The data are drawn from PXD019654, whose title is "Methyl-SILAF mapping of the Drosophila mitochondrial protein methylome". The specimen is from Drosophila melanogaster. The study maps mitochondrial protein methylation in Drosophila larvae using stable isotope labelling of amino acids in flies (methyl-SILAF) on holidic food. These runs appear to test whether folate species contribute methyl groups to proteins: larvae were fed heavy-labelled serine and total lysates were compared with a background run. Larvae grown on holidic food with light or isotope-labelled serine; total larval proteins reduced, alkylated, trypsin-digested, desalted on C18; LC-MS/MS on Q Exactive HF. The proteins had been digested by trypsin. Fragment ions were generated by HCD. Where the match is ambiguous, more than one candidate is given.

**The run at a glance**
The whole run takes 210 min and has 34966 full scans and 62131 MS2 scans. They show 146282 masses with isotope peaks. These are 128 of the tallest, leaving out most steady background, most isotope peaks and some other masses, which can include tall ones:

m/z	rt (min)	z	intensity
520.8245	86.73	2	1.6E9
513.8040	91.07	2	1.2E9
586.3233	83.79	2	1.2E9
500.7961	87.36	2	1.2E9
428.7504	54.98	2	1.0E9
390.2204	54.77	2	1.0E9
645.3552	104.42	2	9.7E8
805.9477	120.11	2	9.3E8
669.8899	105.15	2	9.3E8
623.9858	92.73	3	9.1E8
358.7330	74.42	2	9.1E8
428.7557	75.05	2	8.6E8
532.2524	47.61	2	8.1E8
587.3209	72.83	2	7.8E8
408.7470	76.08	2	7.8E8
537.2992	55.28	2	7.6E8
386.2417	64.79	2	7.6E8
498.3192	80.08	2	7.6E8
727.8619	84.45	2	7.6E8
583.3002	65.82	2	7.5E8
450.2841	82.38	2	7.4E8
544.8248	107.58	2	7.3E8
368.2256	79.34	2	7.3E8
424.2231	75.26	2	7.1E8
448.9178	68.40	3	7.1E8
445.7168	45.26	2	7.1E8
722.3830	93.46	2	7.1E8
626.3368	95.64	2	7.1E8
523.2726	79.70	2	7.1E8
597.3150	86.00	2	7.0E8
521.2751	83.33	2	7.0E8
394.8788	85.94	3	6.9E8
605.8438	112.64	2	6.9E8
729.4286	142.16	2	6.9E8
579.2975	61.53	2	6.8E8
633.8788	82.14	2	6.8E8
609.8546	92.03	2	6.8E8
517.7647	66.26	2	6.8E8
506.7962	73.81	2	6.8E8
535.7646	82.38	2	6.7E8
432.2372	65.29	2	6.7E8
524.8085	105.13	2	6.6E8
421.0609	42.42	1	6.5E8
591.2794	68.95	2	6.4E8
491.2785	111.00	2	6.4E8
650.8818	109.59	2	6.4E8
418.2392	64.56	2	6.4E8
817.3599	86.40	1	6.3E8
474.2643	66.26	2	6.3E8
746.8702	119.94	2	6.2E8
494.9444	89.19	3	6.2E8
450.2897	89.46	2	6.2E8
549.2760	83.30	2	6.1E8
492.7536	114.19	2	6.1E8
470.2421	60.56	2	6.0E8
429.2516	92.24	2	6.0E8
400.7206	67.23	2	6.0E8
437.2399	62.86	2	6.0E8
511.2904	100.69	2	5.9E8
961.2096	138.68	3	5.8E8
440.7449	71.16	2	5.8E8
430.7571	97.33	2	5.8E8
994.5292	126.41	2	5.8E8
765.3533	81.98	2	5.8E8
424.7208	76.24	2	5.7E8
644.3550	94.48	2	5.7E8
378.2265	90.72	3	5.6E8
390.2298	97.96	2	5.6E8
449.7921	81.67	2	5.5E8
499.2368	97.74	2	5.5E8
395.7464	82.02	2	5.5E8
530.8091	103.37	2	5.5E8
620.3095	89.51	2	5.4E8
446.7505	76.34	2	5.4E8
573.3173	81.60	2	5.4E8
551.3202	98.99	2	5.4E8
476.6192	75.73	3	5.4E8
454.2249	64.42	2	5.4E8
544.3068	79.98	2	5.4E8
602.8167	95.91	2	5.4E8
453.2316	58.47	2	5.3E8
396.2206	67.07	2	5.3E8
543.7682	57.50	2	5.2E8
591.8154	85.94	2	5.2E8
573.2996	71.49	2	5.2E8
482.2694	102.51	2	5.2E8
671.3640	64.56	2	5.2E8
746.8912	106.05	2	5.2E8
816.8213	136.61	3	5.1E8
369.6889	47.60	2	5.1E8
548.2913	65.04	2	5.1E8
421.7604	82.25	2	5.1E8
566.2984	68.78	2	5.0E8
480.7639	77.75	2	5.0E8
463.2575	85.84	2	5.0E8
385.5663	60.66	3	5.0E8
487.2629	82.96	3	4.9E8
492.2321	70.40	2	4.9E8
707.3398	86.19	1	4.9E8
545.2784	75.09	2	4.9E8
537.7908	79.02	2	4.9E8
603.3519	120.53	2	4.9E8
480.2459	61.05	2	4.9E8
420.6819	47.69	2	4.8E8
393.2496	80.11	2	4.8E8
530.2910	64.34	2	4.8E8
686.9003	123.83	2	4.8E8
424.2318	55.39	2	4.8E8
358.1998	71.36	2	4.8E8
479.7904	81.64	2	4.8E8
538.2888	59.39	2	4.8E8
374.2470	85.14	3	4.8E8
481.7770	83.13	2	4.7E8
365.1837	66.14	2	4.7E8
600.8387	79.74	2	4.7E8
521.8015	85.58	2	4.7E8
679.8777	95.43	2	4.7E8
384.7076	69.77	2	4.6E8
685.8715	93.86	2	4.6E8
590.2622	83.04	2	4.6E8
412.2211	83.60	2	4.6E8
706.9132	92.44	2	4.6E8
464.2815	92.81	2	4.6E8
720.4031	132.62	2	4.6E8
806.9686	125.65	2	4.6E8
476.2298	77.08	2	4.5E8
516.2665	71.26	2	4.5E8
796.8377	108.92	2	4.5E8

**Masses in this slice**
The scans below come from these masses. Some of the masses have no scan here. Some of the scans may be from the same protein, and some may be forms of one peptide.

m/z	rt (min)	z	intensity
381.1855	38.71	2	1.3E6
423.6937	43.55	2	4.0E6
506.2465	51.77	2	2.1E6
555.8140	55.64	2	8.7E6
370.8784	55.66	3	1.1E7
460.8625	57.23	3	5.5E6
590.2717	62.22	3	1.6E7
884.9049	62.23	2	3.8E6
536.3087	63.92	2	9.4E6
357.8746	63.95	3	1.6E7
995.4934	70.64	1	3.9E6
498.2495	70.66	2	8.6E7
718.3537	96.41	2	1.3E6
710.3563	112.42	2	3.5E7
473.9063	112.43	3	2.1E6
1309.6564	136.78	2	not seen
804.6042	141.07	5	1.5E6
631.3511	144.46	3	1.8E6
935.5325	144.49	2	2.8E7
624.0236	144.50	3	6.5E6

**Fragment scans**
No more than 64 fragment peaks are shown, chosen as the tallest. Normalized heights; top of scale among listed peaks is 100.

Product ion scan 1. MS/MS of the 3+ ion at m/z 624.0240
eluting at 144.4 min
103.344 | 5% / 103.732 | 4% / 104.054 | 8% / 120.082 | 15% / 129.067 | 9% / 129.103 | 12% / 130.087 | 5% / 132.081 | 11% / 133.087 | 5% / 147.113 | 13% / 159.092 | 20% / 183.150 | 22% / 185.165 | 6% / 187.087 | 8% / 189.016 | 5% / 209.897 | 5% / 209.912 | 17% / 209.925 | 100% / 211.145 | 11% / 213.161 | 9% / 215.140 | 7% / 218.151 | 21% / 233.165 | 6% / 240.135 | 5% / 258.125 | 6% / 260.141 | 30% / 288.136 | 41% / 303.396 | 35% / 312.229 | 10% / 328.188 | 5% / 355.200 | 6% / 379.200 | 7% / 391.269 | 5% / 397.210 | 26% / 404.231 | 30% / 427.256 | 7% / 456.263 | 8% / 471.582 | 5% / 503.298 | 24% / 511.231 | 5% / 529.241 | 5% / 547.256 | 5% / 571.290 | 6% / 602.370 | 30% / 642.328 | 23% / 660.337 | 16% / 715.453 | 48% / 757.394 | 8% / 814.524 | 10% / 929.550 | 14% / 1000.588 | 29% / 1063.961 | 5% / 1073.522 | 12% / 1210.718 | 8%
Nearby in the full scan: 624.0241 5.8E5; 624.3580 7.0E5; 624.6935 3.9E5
Possible sequences: {"TWITSAPIADVIVVWAK": "confident, 99%"}
Protein: glutaryl-CoA dehydrogenase (ETF) (152078_at, Q9VMC6)
Peak identities: 147.113 y(1); 218.151 y(2); 404.231 y(3); 503.298 y(4); 602.370 y(5); 715.453 y(6); 814.524 y(7); 929.550 y(8); 1000.588 y(9); 1210.718 y(11); 288.136 b(2); 660.337 b(6); 757.394 b(7); 129.103 y(1)-H2O; 130.087 y(1)-NH3; 571.290 b(5)-H2O; 642.328 b(6)-H2O; 260.141 a(2); 183.150 int. PI-CO; 185.165 int. VI-CO; 211.145 int. PI; 213.161 int. VI; 215.140 int. IT; 258.125 int. WA; 312.229 int. VIV; 328.188 int. DVI; 397.210 int. PIAD; 427.256 int. DVIV; 456.263 int. VVWA; 159.092 imm W

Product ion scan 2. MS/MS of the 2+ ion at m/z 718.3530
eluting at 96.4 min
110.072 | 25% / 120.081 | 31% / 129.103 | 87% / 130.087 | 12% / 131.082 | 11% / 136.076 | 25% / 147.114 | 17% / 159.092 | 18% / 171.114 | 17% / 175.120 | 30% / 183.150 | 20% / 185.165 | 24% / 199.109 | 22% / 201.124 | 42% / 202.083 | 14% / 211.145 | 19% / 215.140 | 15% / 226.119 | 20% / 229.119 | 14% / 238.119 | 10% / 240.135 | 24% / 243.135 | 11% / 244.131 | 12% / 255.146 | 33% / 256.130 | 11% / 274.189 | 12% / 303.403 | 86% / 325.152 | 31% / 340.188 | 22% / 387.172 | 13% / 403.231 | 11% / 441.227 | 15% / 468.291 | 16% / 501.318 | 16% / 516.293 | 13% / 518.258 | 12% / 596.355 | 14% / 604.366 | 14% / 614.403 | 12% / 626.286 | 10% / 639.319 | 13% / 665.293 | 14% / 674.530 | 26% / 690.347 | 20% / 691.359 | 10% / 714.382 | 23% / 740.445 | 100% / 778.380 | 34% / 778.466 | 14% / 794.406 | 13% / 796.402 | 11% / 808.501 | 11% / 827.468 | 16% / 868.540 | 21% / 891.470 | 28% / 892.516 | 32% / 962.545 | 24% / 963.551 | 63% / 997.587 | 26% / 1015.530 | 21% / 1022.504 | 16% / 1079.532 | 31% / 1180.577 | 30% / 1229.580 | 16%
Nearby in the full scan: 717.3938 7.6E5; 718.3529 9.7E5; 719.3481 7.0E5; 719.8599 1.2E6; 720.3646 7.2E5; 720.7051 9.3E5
Possible sequences: {"ASPTGMILM(ox)DEVR": "confident, 99%"}
Protein: glutaryl-CoA dehydrogenase (ETF) (152078_at, Q9VMC6)
Peak identities: 175.120 y(1); 274.189 y(2); 403.231 y(3); 518.258 y(4); 665.293 y(5); 778.380 y(6); 891.470 y(7); 1022.504 y(8); 1079.532 y(9); 1180.577 y(10); 639.319 y(11)²⁺; 256.130 b(3); 714.382 y(6)-CH4SO; 827.468 y(7)-CH4SO; 1015.530 y(9)-CH4SO; 238.119 b(3)-H2O; 131.082 a(2)

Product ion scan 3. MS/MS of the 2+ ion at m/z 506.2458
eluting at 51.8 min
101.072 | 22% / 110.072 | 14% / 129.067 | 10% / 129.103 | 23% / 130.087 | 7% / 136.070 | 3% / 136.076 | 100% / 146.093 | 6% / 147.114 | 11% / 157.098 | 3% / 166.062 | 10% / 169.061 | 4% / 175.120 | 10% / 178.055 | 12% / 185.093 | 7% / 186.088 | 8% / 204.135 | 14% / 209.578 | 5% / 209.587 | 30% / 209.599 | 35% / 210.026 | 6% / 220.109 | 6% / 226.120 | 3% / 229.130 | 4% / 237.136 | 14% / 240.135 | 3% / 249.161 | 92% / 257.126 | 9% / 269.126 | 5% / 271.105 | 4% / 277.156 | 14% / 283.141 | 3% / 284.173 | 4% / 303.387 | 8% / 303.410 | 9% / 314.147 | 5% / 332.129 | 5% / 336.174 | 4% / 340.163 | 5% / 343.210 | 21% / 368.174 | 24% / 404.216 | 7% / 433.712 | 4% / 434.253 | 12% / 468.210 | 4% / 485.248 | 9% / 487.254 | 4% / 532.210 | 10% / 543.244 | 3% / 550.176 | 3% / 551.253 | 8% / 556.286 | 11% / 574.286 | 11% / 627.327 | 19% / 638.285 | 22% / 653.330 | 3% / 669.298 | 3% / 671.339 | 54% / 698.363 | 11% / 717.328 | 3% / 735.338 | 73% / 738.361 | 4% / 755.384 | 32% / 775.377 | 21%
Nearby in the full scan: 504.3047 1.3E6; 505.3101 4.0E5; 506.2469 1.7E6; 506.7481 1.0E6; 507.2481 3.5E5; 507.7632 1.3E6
Possible sequences: {"YLPSM(ox)AEGK": "confident, 99%"}
Protein: glutaryl-CoA dehydrogenase (ETF) (152078_at, Q9VMC6)
Peak identities: 147.114 y(1); 204.135 y(2); 404.216 y(4); 551.253 y(5); 638.285 y(6); 735.338 y(7); 368.174 y(7)²⁺; 277.156 b(2); 129.103 y(1)-H2O; 130.087 y(1)-NH3; 487.254 y(5)-CH4SO; 574.286 y(6)-CH4SO; 671.339 y(7)-CH4SO; 717.328 y(7)-H2O; 336.174 y(7)-CH4SO²⁺; 249.161 a(2); 157.098 int. PS-CO; 185.093 int. PS; 332.129 int. PSM(ox); 532.210 int. PSM(ox)AE; 136.076 imm Y

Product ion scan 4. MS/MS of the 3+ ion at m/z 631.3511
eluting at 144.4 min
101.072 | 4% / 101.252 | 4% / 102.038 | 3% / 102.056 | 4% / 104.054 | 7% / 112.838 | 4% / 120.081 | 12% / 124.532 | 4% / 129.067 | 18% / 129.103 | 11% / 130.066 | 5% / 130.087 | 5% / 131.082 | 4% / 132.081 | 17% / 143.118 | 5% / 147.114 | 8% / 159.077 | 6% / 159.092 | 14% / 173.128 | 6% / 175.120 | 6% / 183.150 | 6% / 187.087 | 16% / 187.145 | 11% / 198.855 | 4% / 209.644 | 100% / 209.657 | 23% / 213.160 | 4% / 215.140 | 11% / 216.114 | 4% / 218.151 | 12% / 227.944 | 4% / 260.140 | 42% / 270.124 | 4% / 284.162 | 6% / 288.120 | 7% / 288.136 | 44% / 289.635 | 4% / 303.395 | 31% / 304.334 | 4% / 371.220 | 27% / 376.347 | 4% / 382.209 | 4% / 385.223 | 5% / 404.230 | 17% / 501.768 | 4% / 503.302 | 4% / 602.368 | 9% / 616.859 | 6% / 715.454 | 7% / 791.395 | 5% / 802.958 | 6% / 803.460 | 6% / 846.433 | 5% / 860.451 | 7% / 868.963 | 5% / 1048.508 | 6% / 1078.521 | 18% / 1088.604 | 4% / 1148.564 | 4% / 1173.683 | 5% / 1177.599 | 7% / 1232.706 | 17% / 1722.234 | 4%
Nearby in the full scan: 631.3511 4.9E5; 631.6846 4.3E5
Against scan 1, the neutral mass is about 21.98 Da heavier. Recurring here: scan 1's b(2), y(1), y(2), y(3), y(4), y(5) and y(6). Moved by the same mass: that scan's y(11) to 1232.706.
Possible sequences: {"TWITSAPIADVIVVWAK with a sodium ion in place of a proton (+21.982 Da); the site is not settled": "fairly confident, 90%"}
Protein: glutaryl-CoA dehydrogenase (ETF) (152078_at, Q9VMC6)
Peak identities: 147.114 y(1); 218.151 y(2); 404.230 y(3); 503.302 y(4); 602.368 y(5); 715.454 y(6); 1232.706 y(11); 616.859 y(11)²⁺; 802.958 y(15)²⁺; 288.136 b(2); 1078.521 b(10); 1177.599 b(11); 129.103 y(1)-H2O; 130.087 y(1)-NH3; 270.124 b(2)-H2O; 260.140 a(2); 385.223 int. VVW; 159.092 imm W; 803.460 y(15)²⁺ isotope

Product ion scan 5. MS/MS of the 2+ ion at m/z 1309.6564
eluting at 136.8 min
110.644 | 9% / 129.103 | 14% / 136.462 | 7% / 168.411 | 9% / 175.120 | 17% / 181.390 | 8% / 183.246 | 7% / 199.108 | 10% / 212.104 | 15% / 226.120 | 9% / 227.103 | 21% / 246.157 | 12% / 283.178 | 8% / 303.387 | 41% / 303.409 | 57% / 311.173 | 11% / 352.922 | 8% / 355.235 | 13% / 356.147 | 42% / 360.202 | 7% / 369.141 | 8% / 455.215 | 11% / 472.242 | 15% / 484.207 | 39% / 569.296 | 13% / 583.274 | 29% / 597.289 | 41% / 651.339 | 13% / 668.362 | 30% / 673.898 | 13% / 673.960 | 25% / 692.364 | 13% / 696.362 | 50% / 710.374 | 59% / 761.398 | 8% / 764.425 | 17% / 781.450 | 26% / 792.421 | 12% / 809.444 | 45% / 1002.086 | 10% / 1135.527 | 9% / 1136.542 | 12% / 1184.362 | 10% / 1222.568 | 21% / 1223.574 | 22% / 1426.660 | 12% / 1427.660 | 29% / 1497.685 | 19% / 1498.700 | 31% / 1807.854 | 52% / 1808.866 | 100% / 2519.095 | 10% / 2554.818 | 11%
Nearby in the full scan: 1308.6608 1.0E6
Possible sequences: {"VPEEQLLPNVAGFSGPFSC(cam)LNNAR via the M+2 peak": "fairly confident, 90%"}
Protein: glutaryl-CoA dehydrogenase (ETF) (152078_at, Q9VMC6)
Peak identities: 175.120 y(1); 246.157 y(2); 360.202 y(3); 1135.527 y(10); 1222.568 y(11); 1426.660 y(13); 1497.685 y(14); 1807.854 y(17); 455.215 b(4); 583.274 b(5); 696.362 b(6); 809.444 b(7); 792.421 b(7)-NH3; 668.362 a(6); 781.450 a(7); 311.173 int. PNV; 355.235 int. QLL; 356.147 int. PEE; 484.207 int. PEEQ; 597.289 int. PEEQL; 710.374 int. PEEQLL; 1223.574 y(11) isotope; 1427.660 y(13) isotope; 1498.700 y(14) isotope; 1808.866 y(17) isotope

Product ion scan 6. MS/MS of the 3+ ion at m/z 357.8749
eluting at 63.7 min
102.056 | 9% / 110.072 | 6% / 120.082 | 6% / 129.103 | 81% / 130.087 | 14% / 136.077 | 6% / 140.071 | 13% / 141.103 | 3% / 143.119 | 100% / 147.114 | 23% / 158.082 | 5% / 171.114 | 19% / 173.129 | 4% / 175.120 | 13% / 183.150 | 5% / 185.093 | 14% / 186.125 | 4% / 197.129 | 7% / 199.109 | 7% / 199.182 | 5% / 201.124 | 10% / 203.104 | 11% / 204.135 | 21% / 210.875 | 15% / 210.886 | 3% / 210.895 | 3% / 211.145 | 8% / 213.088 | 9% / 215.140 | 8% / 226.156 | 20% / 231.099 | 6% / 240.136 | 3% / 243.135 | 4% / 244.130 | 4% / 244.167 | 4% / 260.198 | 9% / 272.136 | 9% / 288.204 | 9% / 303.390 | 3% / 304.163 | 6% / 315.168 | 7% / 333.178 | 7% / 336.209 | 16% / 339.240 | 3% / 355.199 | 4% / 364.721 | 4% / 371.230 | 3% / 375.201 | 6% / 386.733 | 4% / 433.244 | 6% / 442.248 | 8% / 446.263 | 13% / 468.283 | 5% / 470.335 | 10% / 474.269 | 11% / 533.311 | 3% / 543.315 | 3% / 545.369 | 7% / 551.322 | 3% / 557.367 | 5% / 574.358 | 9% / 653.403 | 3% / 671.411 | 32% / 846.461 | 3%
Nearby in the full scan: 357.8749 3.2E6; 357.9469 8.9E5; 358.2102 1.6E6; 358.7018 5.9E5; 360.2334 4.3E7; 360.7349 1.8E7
Possible sequences: {"GLETPKIEGK": "confident, 99%"}
Protein: glutaryl-CoA dehydrogenase (ETF) (152078_at, Q9VMC6)
Peak identities: 147.114 y(1); 204.135 y(2); 333.178 y(3); 446.263 y(4); 574.358 y(5); 671.411 y(6); 336.209 y(6)²⁺; 386.733 y(7)²⁺; 171.114 b(2); 129.103 y(1)-H2O; 130.087 y(1)-NH3; 186.125 y(2)-H2O; 315.168 y(3)-H2O; 653.403 y(6)-H2O; 442.248 y(8)-H2O²⁺; 143.119 a(2); 199.109 int. TP; 203.104 int. ET-CO; 213.088 int. ET-H2O; 215.140 int. LE-CO; 226.156 int. PK; 231.099 int. ET; 243.135 int. LE; 339.240 int. PKI; 371.230 int. KIE; 468.283 int. PKIE; 102.056 imm E

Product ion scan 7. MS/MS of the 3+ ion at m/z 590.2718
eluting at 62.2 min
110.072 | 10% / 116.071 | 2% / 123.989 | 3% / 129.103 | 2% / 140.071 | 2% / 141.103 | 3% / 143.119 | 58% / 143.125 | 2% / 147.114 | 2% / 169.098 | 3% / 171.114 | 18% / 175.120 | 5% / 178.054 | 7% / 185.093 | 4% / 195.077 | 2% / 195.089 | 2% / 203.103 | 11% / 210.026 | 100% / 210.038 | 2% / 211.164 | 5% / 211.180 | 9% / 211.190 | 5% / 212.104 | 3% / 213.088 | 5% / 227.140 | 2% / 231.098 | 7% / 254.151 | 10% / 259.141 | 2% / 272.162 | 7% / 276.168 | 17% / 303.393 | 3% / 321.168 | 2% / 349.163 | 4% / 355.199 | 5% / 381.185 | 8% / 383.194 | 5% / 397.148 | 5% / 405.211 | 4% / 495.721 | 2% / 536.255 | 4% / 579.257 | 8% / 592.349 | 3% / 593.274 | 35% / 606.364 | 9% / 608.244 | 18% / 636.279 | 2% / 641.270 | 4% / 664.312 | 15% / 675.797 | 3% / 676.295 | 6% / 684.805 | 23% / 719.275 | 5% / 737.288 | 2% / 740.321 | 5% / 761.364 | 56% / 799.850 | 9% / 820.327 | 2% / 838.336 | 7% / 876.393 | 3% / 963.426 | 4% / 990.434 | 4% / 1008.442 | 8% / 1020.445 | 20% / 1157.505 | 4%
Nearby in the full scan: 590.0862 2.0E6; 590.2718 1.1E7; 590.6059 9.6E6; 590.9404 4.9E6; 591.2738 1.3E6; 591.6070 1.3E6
Possible sequences: {"GLTEPNHGSDPAGMETR": "confident, 99%"}
Protein: glutaryl-CoA dehydrogenase (ETF) (152078_at, Q9VMC6)
Peak identities: 175.120 y(1); 276.168 y(2); 405.211 y(3); 536.255 y(4); 593.274 y(5); 664.312 y(6); 761.364 y(7); 381.185 y(7)²⁺; 876.393 y(8); 963.426 y(9); 1020.445 y(10); 1157.505 y(11); 579.257 y(11)²⁺; 636.279 y(12)²⁺; 684.805 y(13)²⁺; 799.850 y(15)²⁺; 171.114 b(2); 272.162 b(3); 1008.442 b(10); 259.141 y(2)-NH3; 675.797 y(13)-H2O²⁺; 676.295 y(13)-NH3²⁺; 740.321 y(14)-H2O²⁺; 254.151 b(3)-H2O; 383.194 b(4)-H2O; 990.434 b(10)-H2O; 495.721 b(10)-H2O²⁺; 143.119 a(2); 141.103 int. PA-CO; 169.098 int. PA; 185.093 int. DP-CO; 195.089 int. HG; 203.103 int. TE-CO; 212.104 int. PN; 213.088 int. DP; 231.098 int. TE; 349.163 int. PNH; 397.148 int. HGSD; 608.244 int. PNHGSD; 110.072 imm H

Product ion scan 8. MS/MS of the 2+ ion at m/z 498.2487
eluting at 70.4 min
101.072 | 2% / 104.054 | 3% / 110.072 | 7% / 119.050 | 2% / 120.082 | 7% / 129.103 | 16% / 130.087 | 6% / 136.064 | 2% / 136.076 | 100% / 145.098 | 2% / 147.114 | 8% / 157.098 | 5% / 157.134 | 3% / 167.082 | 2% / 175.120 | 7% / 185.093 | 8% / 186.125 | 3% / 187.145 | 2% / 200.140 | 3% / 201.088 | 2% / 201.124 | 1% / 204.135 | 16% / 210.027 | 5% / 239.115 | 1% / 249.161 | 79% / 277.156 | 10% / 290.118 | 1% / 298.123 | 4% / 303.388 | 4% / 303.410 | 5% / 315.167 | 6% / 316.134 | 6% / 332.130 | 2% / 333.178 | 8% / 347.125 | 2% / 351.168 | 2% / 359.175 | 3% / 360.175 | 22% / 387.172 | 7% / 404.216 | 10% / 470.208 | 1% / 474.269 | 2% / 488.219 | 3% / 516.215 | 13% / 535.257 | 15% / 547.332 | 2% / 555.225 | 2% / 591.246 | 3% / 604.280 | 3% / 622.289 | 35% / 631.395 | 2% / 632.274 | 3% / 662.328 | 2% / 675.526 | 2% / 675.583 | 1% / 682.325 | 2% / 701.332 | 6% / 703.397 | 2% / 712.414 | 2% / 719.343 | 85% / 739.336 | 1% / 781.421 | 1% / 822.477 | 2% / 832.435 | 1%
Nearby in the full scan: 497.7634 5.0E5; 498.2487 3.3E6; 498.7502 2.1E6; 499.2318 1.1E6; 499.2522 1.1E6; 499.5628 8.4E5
Relative to scan 3, this peptide measures about 15.99 Da lighter. The peaks in common include that scan's b(2), y(1), y(2) and y(4). Moved by the same mass, divided by the ion's charge: that scan's y(5) to 535.257, y(6) to 622.289, y(7) to 719.343, y(7)²⁺ to 360.175.
Possible sequences: {"YLPSMAEGK": "confident, 99%"}
Protein: glutaryl-CoA dehydrogenase (ETF) (152078_at, Q9VMC6)
Peak identities: 147.114 y(1); 204.135 y(2); 333.178 y(3); 404.216 y(4); 535.257 y(5); 622.289 y(6); 719.343 y(7); 360.175 y(7)²⁺; 832.435 y(8); 277.156 b(2); 129.103 y(1)-H2O; 130.087 y(1)-NH3; 186.125 y(2)-H2O; 315.167 y(3)-H2O; 604.280 y(6)-H2O; 701.332 y(7)-H2O; 351.168 y(7)-H2O²⁺; 249.161 a(2); 157.098 int. PS-CO; 167.082 int. PS-H2O; 185.093 int. PS; 201.088 int. AE; 290.118 int. SMA; 298.123 int. PSM-H2O; 316.134 int. PSM; 332.130 int. MAE; 387.172 int. PSMA; 516.215 int. PSMAE; 104.054 imm M; 136.076 imm Y

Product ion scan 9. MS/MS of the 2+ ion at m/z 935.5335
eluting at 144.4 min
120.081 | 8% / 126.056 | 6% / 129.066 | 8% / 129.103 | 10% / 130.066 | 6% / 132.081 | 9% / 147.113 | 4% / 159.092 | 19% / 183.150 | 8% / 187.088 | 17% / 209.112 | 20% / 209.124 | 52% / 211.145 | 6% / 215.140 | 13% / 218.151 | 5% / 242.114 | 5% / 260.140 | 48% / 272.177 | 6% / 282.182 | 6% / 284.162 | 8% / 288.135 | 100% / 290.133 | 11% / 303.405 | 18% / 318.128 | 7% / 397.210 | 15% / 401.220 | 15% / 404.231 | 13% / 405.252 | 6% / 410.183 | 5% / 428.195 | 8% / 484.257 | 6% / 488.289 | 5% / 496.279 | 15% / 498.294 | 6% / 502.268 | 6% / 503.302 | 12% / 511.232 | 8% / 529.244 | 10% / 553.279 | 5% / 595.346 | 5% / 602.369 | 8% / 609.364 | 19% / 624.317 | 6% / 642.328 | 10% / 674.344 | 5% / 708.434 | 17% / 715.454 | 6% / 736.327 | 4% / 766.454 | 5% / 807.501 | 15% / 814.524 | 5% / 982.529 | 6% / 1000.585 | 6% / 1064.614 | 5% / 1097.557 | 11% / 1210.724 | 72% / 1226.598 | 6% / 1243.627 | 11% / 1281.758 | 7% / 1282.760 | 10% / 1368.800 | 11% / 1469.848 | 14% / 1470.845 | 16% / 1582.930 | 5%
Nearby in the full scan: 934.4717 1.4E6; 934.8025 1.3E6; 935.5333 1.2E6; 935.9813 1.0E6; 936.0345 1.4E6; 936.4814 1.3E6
Same neutral mass as scan 1, in a different charge state and at about the same time. Recurring here: scan 1's y(2), y(3), y(4), y(5), y(6), y(7), y(9) and y(11).
Possible sequences: {"TWITSAPIADVIVVWAK": "confident, 99%"}
Protein: glutaryl-CoA dehydrogenase (ETF) (152078_at, Q9VMC6)
Peak identities: 147.113 y(1); 218.151 y(2); 404.231 y(3); 503.302 y(4); 602.369 y(5); 715.454 y(6); 814.524 y(7); 1000.585 y(9); 1210.724 y(11); 1281.758 y(12); 1368.800 y(13); 1469.848 y(14); 1582.930 y(15); 288.135 b(2); 401.220 b(3); 502.268 b(4); 129.103 y(1)-H2O; 484.257 b(4)-H2O; 642.328 b(6)-H2O; 260.140 a(2); 183.150 int. PI-CO; 211.145 int. PI; 215.140 int. IT; 282.182 int. API; 397.210 int. PIAD; 496.279 int. PIADV; 609.364 int. PIADVI; 159.092 imm W; 1282.760 y(12) isotope; 1470.845 y(14) isotope

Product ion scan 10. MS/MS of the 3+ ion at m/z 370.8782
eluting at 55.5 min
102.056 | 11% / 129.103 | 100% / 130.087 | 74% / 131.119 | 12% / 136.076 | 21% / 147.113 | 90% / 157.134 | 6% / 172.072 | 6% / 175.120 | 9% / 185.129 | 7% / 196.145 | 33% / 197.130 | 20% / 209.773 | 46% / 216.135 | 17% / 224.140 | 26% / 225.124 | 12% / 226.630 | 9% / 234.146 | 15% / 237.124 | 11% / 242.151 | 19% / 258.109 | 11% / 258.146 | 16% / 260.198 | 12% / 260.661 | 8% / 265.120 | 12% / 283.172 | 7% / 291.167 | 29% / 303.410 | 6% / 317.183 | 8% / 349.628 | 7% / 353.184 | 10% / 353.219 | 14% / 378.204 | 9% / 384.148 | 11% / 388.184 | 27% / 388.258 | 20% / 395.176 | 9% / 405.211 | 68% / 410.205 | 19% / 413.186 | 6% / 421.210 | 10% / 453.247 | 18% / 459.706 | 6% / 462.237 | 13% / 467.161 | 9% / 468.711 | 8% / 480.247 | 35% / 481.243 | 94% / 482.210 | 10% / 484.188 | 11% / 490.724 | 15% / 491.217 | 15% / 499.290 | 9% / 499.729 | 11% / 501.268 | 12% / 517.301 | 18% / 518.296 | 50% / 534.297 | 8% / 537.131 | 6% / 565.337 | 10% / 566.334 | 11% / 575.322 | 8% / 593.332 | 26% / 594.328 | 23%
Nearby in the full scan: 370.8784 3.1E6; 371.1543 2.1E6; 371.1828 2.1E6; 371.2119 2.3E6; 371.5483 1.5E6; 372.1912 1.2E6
Possible sequences: {"SKTYILNGSK": "confident, 99%"}
Protein: glutaryl-CoA dehydrogenase (ETF) (152078_at, Q9VMC6)
Peak identities: 147.113 y(1); 234.146 y(2); 291.167 y(3); 405.211 y(4); 518.296 y(5); 216.135 b(2); 317.183 b(3); 480.247 b(4); 593.332 b(5); 129.103 y(1)-H2O; 130.087 y(1)-NH3; 388.184 y(4)-NH3; 501.268 y(5)-NH3; 462.237 b(4)-H2O; 575.322 b(5)-H2O; 565.337 a(5); 378.204 int. TYI; 136.076 imm Y

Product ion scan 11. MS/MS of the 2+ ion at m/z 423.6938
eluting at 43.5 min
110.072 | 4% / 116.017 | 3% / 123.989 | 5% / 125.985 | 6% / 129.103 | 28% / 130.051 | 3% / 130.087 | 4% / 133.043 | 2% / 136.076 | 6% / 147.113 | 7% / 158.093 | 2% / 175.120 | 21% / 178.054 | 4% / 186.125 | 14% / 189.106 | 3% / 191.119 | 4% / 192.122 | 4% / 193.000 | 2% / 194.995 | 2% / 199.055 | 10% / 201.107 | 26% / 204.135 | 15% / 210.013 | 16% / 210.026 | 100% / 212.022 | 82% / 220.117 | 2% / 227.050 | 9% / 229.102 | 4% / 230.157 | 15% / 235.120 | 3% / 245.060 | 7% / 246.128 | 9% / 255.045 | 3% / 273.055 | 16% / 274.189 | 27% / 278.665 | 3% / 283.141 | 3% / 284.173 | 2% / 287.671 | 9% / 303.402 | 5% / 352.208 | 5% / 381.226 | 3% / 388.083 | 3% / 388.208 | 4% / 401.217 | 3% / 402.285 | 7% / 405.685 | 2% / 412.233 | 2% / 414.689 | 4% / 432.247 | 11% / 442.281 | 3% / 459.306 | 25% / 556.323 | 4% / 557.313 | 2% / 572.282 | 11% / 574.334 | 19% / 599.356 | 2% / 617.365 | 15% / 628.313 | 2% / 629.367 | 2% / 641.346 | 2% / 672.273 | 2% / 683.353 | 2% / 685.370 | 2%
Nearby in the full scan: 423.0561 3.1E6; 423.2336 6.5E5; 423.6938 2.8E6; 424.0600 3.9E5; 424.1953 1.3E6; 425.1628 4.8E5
Possible sequences: {"C(pyrocam)EDGKVR": "leaning, 75%"}
Protein: glutaryl-CoA dehydrogenase (ETF) (152078_at, Q9VMC6), if the peptide is right
Peak identities: 175.120 y(1); 274.189 y(2); 402.285 y(3); 459.306 y(4); 230.157 y(4)²⁺; 574.334 y(5); 287.671 y(5)²⁺; 273.055 b(2); 388.083 b(3); 672.273 b(6); 158.093 y(1)-NH3; 442.281 y(4)-NH3; 556.323 y(5)-H2O; 278.665 y(5)-H2O²⁺; 685.370 y(6)-H2O; 255.045 b(2)-H2O; 116.017 a(1); 245.060 a(2); 414.689 precursor-H2O²⁺

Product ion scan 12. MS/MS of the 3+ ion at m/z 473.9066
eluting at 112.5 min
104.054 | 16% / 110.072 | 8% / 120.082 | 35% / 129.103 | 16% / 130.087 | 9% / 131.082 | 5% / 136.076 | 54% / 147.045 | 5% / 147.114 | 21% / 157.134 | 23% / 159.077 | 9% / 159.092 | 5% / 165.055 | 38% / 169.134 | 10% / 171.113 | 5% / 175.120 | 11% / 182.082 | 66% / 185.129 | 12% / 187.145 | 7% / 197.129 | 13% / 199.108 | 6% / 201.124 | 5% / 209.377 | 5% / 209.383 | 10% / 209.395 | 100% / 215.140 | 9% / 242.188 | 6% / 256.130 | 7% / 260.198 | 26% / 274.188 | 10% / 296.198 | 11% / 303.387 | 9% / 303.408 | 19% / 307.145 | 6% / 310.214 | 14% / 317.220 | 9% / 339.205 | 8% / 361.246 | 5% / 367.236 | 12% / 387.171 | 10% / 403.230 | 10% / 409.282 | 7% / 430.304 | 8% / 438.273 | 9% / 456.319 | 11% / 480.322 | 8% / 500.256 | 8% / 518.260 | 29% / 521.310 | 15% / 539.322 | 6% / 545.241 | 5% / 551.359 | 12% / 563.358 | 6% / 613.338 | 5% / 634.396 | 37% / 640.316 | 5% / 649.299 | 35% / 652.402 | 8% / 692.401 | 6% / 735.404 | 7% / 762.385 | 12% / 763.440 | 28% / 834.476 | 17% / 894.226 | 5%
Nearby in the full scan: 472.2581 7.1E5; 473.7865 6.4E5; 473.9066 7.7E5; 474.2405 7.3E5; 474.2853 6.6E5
Against scan 2, this peptide measures about 15.99 Da lighter. Shared peaks include that scan's b(3), y(1), y(2), y(3) and y(4). Shifted by that mass: scan 2's y(5) to 649.299, y(6) to 762.385.
Possible sequences: {"ASPTGMILMDEVR": "confident, 99%"}
Protein: glutaryl-CoA dehydrogenase (ETF) (152078_at, Q9VMC6)
Peak identities: 175.120 y(1); 274.188 y(2); 403.230 y(3); 518.260 y(4); 649.299 y(5); 762.385 y(6); 159.077 b(2); 256.130 b(3); 545.241 b(6); 640.316 b(7)-H2O; 131.082 a(2); 104.054 imm M

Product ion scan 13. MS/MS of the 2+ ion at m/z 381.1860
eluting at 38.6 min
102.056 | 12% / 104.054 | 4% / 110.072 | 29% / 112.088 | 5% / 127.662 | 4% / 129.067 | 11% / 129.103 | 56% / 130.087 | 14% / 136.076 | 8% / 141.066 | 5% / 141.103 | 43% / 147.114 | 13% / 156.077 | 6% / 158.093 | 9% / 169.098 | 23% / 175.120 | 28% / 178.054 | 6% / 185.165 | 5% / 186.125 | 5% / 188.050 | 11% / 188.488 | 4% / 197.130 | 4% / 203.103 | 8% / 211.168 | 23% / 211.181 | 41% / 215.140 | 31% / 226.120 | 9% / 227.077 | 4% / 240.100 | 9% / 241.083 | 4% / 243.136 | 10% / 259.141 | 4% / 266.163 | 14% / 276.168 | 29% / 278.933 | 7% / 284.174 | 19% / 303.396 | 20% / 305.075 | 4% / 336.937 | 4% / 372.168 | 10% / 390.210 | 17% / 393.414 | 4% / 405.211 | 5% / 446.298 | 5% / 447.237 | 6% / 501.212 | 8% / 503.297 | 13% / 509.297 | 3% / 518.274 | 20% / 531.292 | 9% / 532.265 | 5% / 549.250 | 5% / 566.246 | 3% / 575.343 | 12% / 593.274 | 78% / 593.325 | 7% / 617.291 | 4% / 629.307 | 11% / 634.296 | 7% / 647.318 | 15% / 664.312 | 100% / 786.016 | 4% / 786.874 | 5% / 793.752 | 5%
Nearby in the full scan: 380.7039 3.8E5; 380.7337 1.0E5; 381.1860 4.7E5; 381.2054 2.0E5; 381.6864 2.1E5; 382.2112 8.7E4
Compared with scan 7, this peptide measures about 1007.44 Da lighter. Shared peaks include that scan's y(1), y(2), y(3), y(5) and y(6).
Possible sequences: {"PAGMETR": "confident, 99%"}
Protein: glutaryl-CoA dehydrogenase (ETF) (152078_at, Q9VMC6)
Peak identities: 175.120 y(1); 276.168 y(2); 405.211 y(3); 593.274 y(5); 664.312 y(6); 169.098 b(2); 226.120 b(3); 158.093 y(1)-NH3; 259.141 y(2)-NH3; 141.103 a(2); 102.056 imm E; 104.054 imm M; 112.088 imm R-NH3

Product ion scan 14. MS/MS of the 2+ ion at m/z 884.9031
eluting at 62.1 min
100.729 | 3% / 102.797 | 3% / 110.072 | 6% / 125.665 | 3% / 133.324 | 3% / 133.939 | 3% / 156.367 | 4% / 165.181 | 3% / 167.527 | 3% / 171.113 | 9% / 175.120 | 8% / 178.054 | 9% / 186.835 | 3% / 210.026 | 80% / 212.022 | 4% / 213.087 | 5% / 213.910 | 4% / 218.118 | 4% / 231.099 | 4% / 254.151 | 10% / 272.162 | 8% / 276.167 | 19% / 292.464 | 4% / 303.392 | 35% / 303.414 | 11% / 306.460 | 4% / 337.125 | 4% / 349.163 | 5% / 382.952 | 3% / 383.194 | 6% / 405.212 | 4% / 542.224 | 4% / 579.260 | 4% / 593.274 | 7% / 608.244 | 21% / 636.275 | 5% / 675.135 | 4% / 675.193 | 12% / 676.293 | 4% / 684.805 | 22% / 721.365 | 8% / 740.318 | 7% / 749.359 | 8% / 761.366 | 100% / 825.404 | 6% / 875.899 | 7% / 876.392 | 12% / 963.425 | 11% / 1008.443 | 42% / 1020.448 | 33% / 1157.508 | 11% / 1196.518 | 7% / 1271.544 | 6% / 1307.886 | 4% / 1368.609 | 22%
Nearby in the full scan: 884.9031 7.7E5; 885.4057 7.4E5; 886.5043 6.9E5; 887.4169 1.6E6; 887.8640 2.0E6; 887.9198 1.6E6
The same neutral mass as scan 7, in a different charge state and at about the same time. The peaks in common include that scan's y(7), y(8), y(9), y(10), y(11), y(11)²⁺, y(12)²⁺ and y(13)²⁺.
Possible sequences: {"GLTEPNHGSDPAGMETR": "confident, 99%"}
Protein: glutaryl-CoA dehydrogenase (ETF) (152078_at, Q9VMC6)
Peak identities: 175.120 y(1); 276.167 y(2); 405.212 y(3); 593.274 y(5); 761.366 y(7); 876.392 y(8); 963.425 y(9); 1020.448 y(10); 1157.508 y(11); 579.260 y(11)²⁺; 1271.544 y(12); 636.275 y(12)²⁺; 1368.609 y(13); 684.805 y(13)²⁺; 171.113 b(2); 272.162 b(3); 749.359 b(7); 1008.443 b(10); 676.293 y(13)-NH3²⁺; 740.318 y(14)-H2O²⁺; 254.151 b(3)-H2O; 383.194 b(4)-H2O; 721.365 a(7); 875.899 precursor-H2O²⁺; 213.087 int. DP; 231.099 int. TE; 349.163 int. PNH; 608.244 int. PNHGSD; 110.072 imm H

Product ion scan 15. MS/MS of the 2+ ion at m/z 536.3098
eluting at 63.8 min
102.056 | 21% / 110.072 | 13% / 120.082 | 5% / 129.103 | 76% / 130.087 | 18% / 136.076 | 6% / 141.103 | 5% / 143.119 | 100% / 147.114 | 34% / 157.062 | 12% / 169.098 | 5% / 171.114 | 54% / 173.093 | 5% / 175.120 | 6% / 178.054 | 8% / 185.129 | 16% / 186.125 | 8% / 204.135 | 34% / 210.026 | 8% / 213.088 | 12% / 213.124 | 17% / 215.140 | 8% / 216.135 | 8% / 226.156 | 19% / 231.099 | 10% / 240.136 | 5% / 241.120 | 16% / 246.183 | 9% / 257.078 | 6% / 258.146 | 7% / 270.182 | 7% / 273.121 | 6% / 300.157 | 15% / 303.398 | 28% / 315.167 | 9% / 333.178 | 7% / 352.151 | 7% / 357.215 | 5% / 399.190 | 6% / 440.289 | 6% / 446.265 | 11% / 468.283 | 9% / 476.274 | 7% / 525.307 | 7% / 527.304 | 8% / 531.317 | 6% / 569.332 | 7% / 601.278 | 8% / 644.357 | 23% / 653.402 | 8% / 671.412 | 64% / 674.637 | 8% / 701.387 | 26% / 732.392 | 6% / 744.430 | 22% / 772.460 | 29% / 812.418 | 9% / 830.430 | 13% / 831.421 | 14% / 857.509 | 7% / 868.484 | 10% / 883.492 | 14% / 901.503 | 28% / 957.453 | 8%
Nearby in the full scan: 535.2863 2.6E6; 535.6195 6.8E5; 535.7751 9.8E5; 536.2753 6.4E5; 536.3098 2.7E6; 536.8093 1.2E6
Same neutral mass as scan 6, in a different charge state and at about the same time. Recurring here: scan 6's b(2), y(1), y(2), y(3), y(4) and y(6).
Possible sequences: {"GLETPKIEGK": "confident, 99%"}
Protein: glutaryl-CoA dehydrogenase (ETF) (152078_at, Q9VMC6)
Peak identities: 147.114 y(1); 204.135 y(2); 333.178 y(3); 446.265 y(4); 671.412 y(6); 772.460 y(7); 901.503 y(8); 171.114 b(2); 300.157 b(3); 868.484 b(8); 129.103 y(1)-H2O; 130.087 y(1)-NH3; 186.125 y(2)-H2O; 315.167 y(3)-H2O; 653.402 y(6)-H2O; 883.492 y(8)-H2O; 143.119 a(2); 527.304 precursor-H2O²⁺; 213.088 int. ET-H2O; 226.156 int. PK; 231.099 int. ET; 440.289 int. TPKI; 468.283 int. PKIE; 525.307 int. PKIEG; 102.056 imm E

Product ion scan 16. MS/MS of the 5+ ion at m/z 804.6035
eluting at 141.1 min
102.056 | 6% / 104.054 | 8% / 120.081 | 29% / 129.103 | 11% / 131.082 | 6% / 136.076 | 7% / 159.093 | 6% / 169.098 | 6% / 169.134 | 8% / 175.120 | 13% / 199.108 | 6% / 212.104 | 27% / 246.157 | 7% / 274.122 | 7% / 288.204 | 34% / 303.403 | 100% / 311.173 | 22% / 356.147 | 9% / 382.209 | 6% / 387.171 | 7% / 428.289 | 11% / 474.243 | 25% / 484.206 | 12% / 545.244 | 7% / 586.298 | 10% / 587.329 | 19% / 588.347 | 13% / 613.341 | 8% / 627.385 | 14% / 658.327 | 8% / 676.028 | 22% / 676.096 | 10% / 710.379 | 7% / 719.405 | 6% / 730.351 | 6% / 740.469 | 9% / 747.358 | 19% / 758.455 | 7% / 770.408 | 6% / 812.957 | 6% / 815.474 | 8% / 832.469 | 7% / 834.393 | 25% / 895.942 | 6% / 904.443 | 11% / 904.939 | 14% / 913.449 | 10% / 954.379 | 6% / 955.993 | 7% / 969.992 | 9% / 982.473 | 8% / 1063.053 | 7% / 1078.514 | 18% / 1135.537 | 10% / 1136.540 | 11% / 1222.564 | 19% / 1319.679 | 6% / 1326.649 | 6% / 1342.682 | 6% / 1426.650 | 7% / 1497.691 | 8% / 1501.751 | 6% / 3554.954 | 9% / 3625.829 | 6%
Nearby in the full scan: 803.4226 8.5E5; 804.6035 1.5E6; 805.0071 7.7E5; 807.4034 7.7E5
Possible sequences: {"ASPTGMILMDEVRVPEEQLLPNVAGFSGPFSC(cam)LNNAR via the M+2 peak": "leaning, 70%", "ASPTGMILMDEVRVPEEQLLPN(deam)VAGFSGPFSC(cam)LNNAR via the M+1 peak": "doubtful, 15%"}
The 1 Da shift has two readings: isotope or deamidation.
Protein: glutaryl-CoA dehydrogenase (ETF) (152078_at, Q9VMC6)
Peak identities, assuming the first: 175.120 y(1); 246.157 y(2); 474.243 y(4); 587.329 y(5); 747.358 y(6); 834.393 y(7); 1078.514 y(9); 1135.537 y(10); 1222.564 y(11); 1426.650 y(13); 1497.691 y(14); 904.443 y(17)²⁺; 545.244 b(6); 658.327 b(7); 131.082 a(2); 311.173 int. PNV; 356.147 int. PEE; 382.209 int. PNVA; 387.171 int. PTGM; 484.206 int. PEEQ; 586.298 int. PNVAGF; 613.341 int. PTGMIL; 710.379 int. PEEQLL; 102.056 imm E; 104.054 imm M; 120.081 imm F; 904.939 y(17)²⁺ isotope; 1136.540 y(10) isotope

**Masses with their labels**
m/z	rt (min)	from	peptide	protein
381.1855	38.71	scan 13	PAGMETR	glutaryl-CoA dehydrogenase (ETF) (Q9VMC6)
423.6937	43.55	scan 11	C(pyrocam)EDGKVR (uncertain)	glutaryl-CoA dehydrogenase (ETF) (Q9VMC6), if the peptide is right
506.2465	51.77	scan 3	YLPSM(ox)AEGK	glutaryl-CoA dehydrogenase (ETF) (Q9VMC6)
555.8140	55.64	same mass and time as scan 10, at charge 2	SKTYILNGSK	glutaryl-CoA dehydrogenase (ETF) (Q9VMC6)
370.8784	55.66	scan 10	SKTYILNGSK	glutaryl-CoA dehydrogenase (ETF) (Q9VMC6)
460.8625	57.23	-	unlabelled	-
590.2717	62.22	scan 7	GLTEPNHGSDPAGMETR	glutaryl-CoA dehydrogenase (ETF) (Q9VMC6)
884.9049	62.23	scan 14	GLTEPNHGSDPAGMETR	glutaryl-CoA dehydrogenase (ETF) (Q9VMC6)
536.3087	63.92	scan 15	GLETPKIEGK	glutaryl-CoA dehydrogenase (ETF) (Q9VMC6)
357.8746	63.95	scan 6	GLETPKIEGK	glutaryl-CoA dehydrogenase (ETF) (Q9VMC6)
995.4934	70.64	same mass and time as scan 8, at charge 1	YLPSMAEGK	glutaryl-CoA dehydrogenase (ETF) (Q9VMC6)
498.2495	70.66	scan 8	YLPSMAEGK	glutaryl-CoA dehydrogenase (ETF) (Q9VMC6)
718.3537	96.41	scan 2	ASPTGMILM(ox)DEVR	glutaryl-CoA dehydrogenase (ETF) (Q9VMC6)
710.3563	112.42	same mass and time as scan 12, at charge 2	ASPTGMILMDEVR	glutaryl-CoA dehydrogenase (ETF) (Q9VMC6)
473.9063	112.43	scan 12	ASPTGMILMDEVR	glutaryl-CoA dehydrogenase (ETF) (Q9VMC6)
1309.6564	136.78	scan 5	VPEEQLLPNVAGFSGPFSC(cam)LNNAR via the M+2 peak	glutaryl-CoA dehydrogenase (ETF) (Q9VMC6)
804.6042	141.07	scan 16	ASPTGMILMDEVRVPEEQLLPNVAGFSGPFSC(cam)LNNAR via the M+2 peak (uncertain)	glutaryl-CoA dehydrogenase (ETF) (Q9VMC6)
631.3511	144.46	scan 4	TWITSAPIADVIVVWAK and a sodium ion in place of a proton (+21.982 Da), position not fixed by the fragments	glutaryl-CoA dehydrogenase (ETF) (Q9VMC6)
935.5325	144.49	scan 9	TWITSAPIADVIVVWAK	glutaryl-CoA dehydrogenase (ETF) (Q9VMC6)
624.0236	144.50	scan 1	TWITSAPIADVIVVWAK	glutaryl-CoA dehydrogenase (ETF) (Q9VMC6)

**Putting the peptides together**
- Scans 1, 2, 3, 4, 5, 6, 7, 8, 9, 10, 12, 13, 14, 15 and 16: 9 peptides of glutaryl-CoA dehydrogenase (ETF) (152078_at, Q9VMC6). These scans cover residues 145-153, 159-175, 182-208, 227-236 and 241-277 of its 419 residues. Scan 11 may belong here too.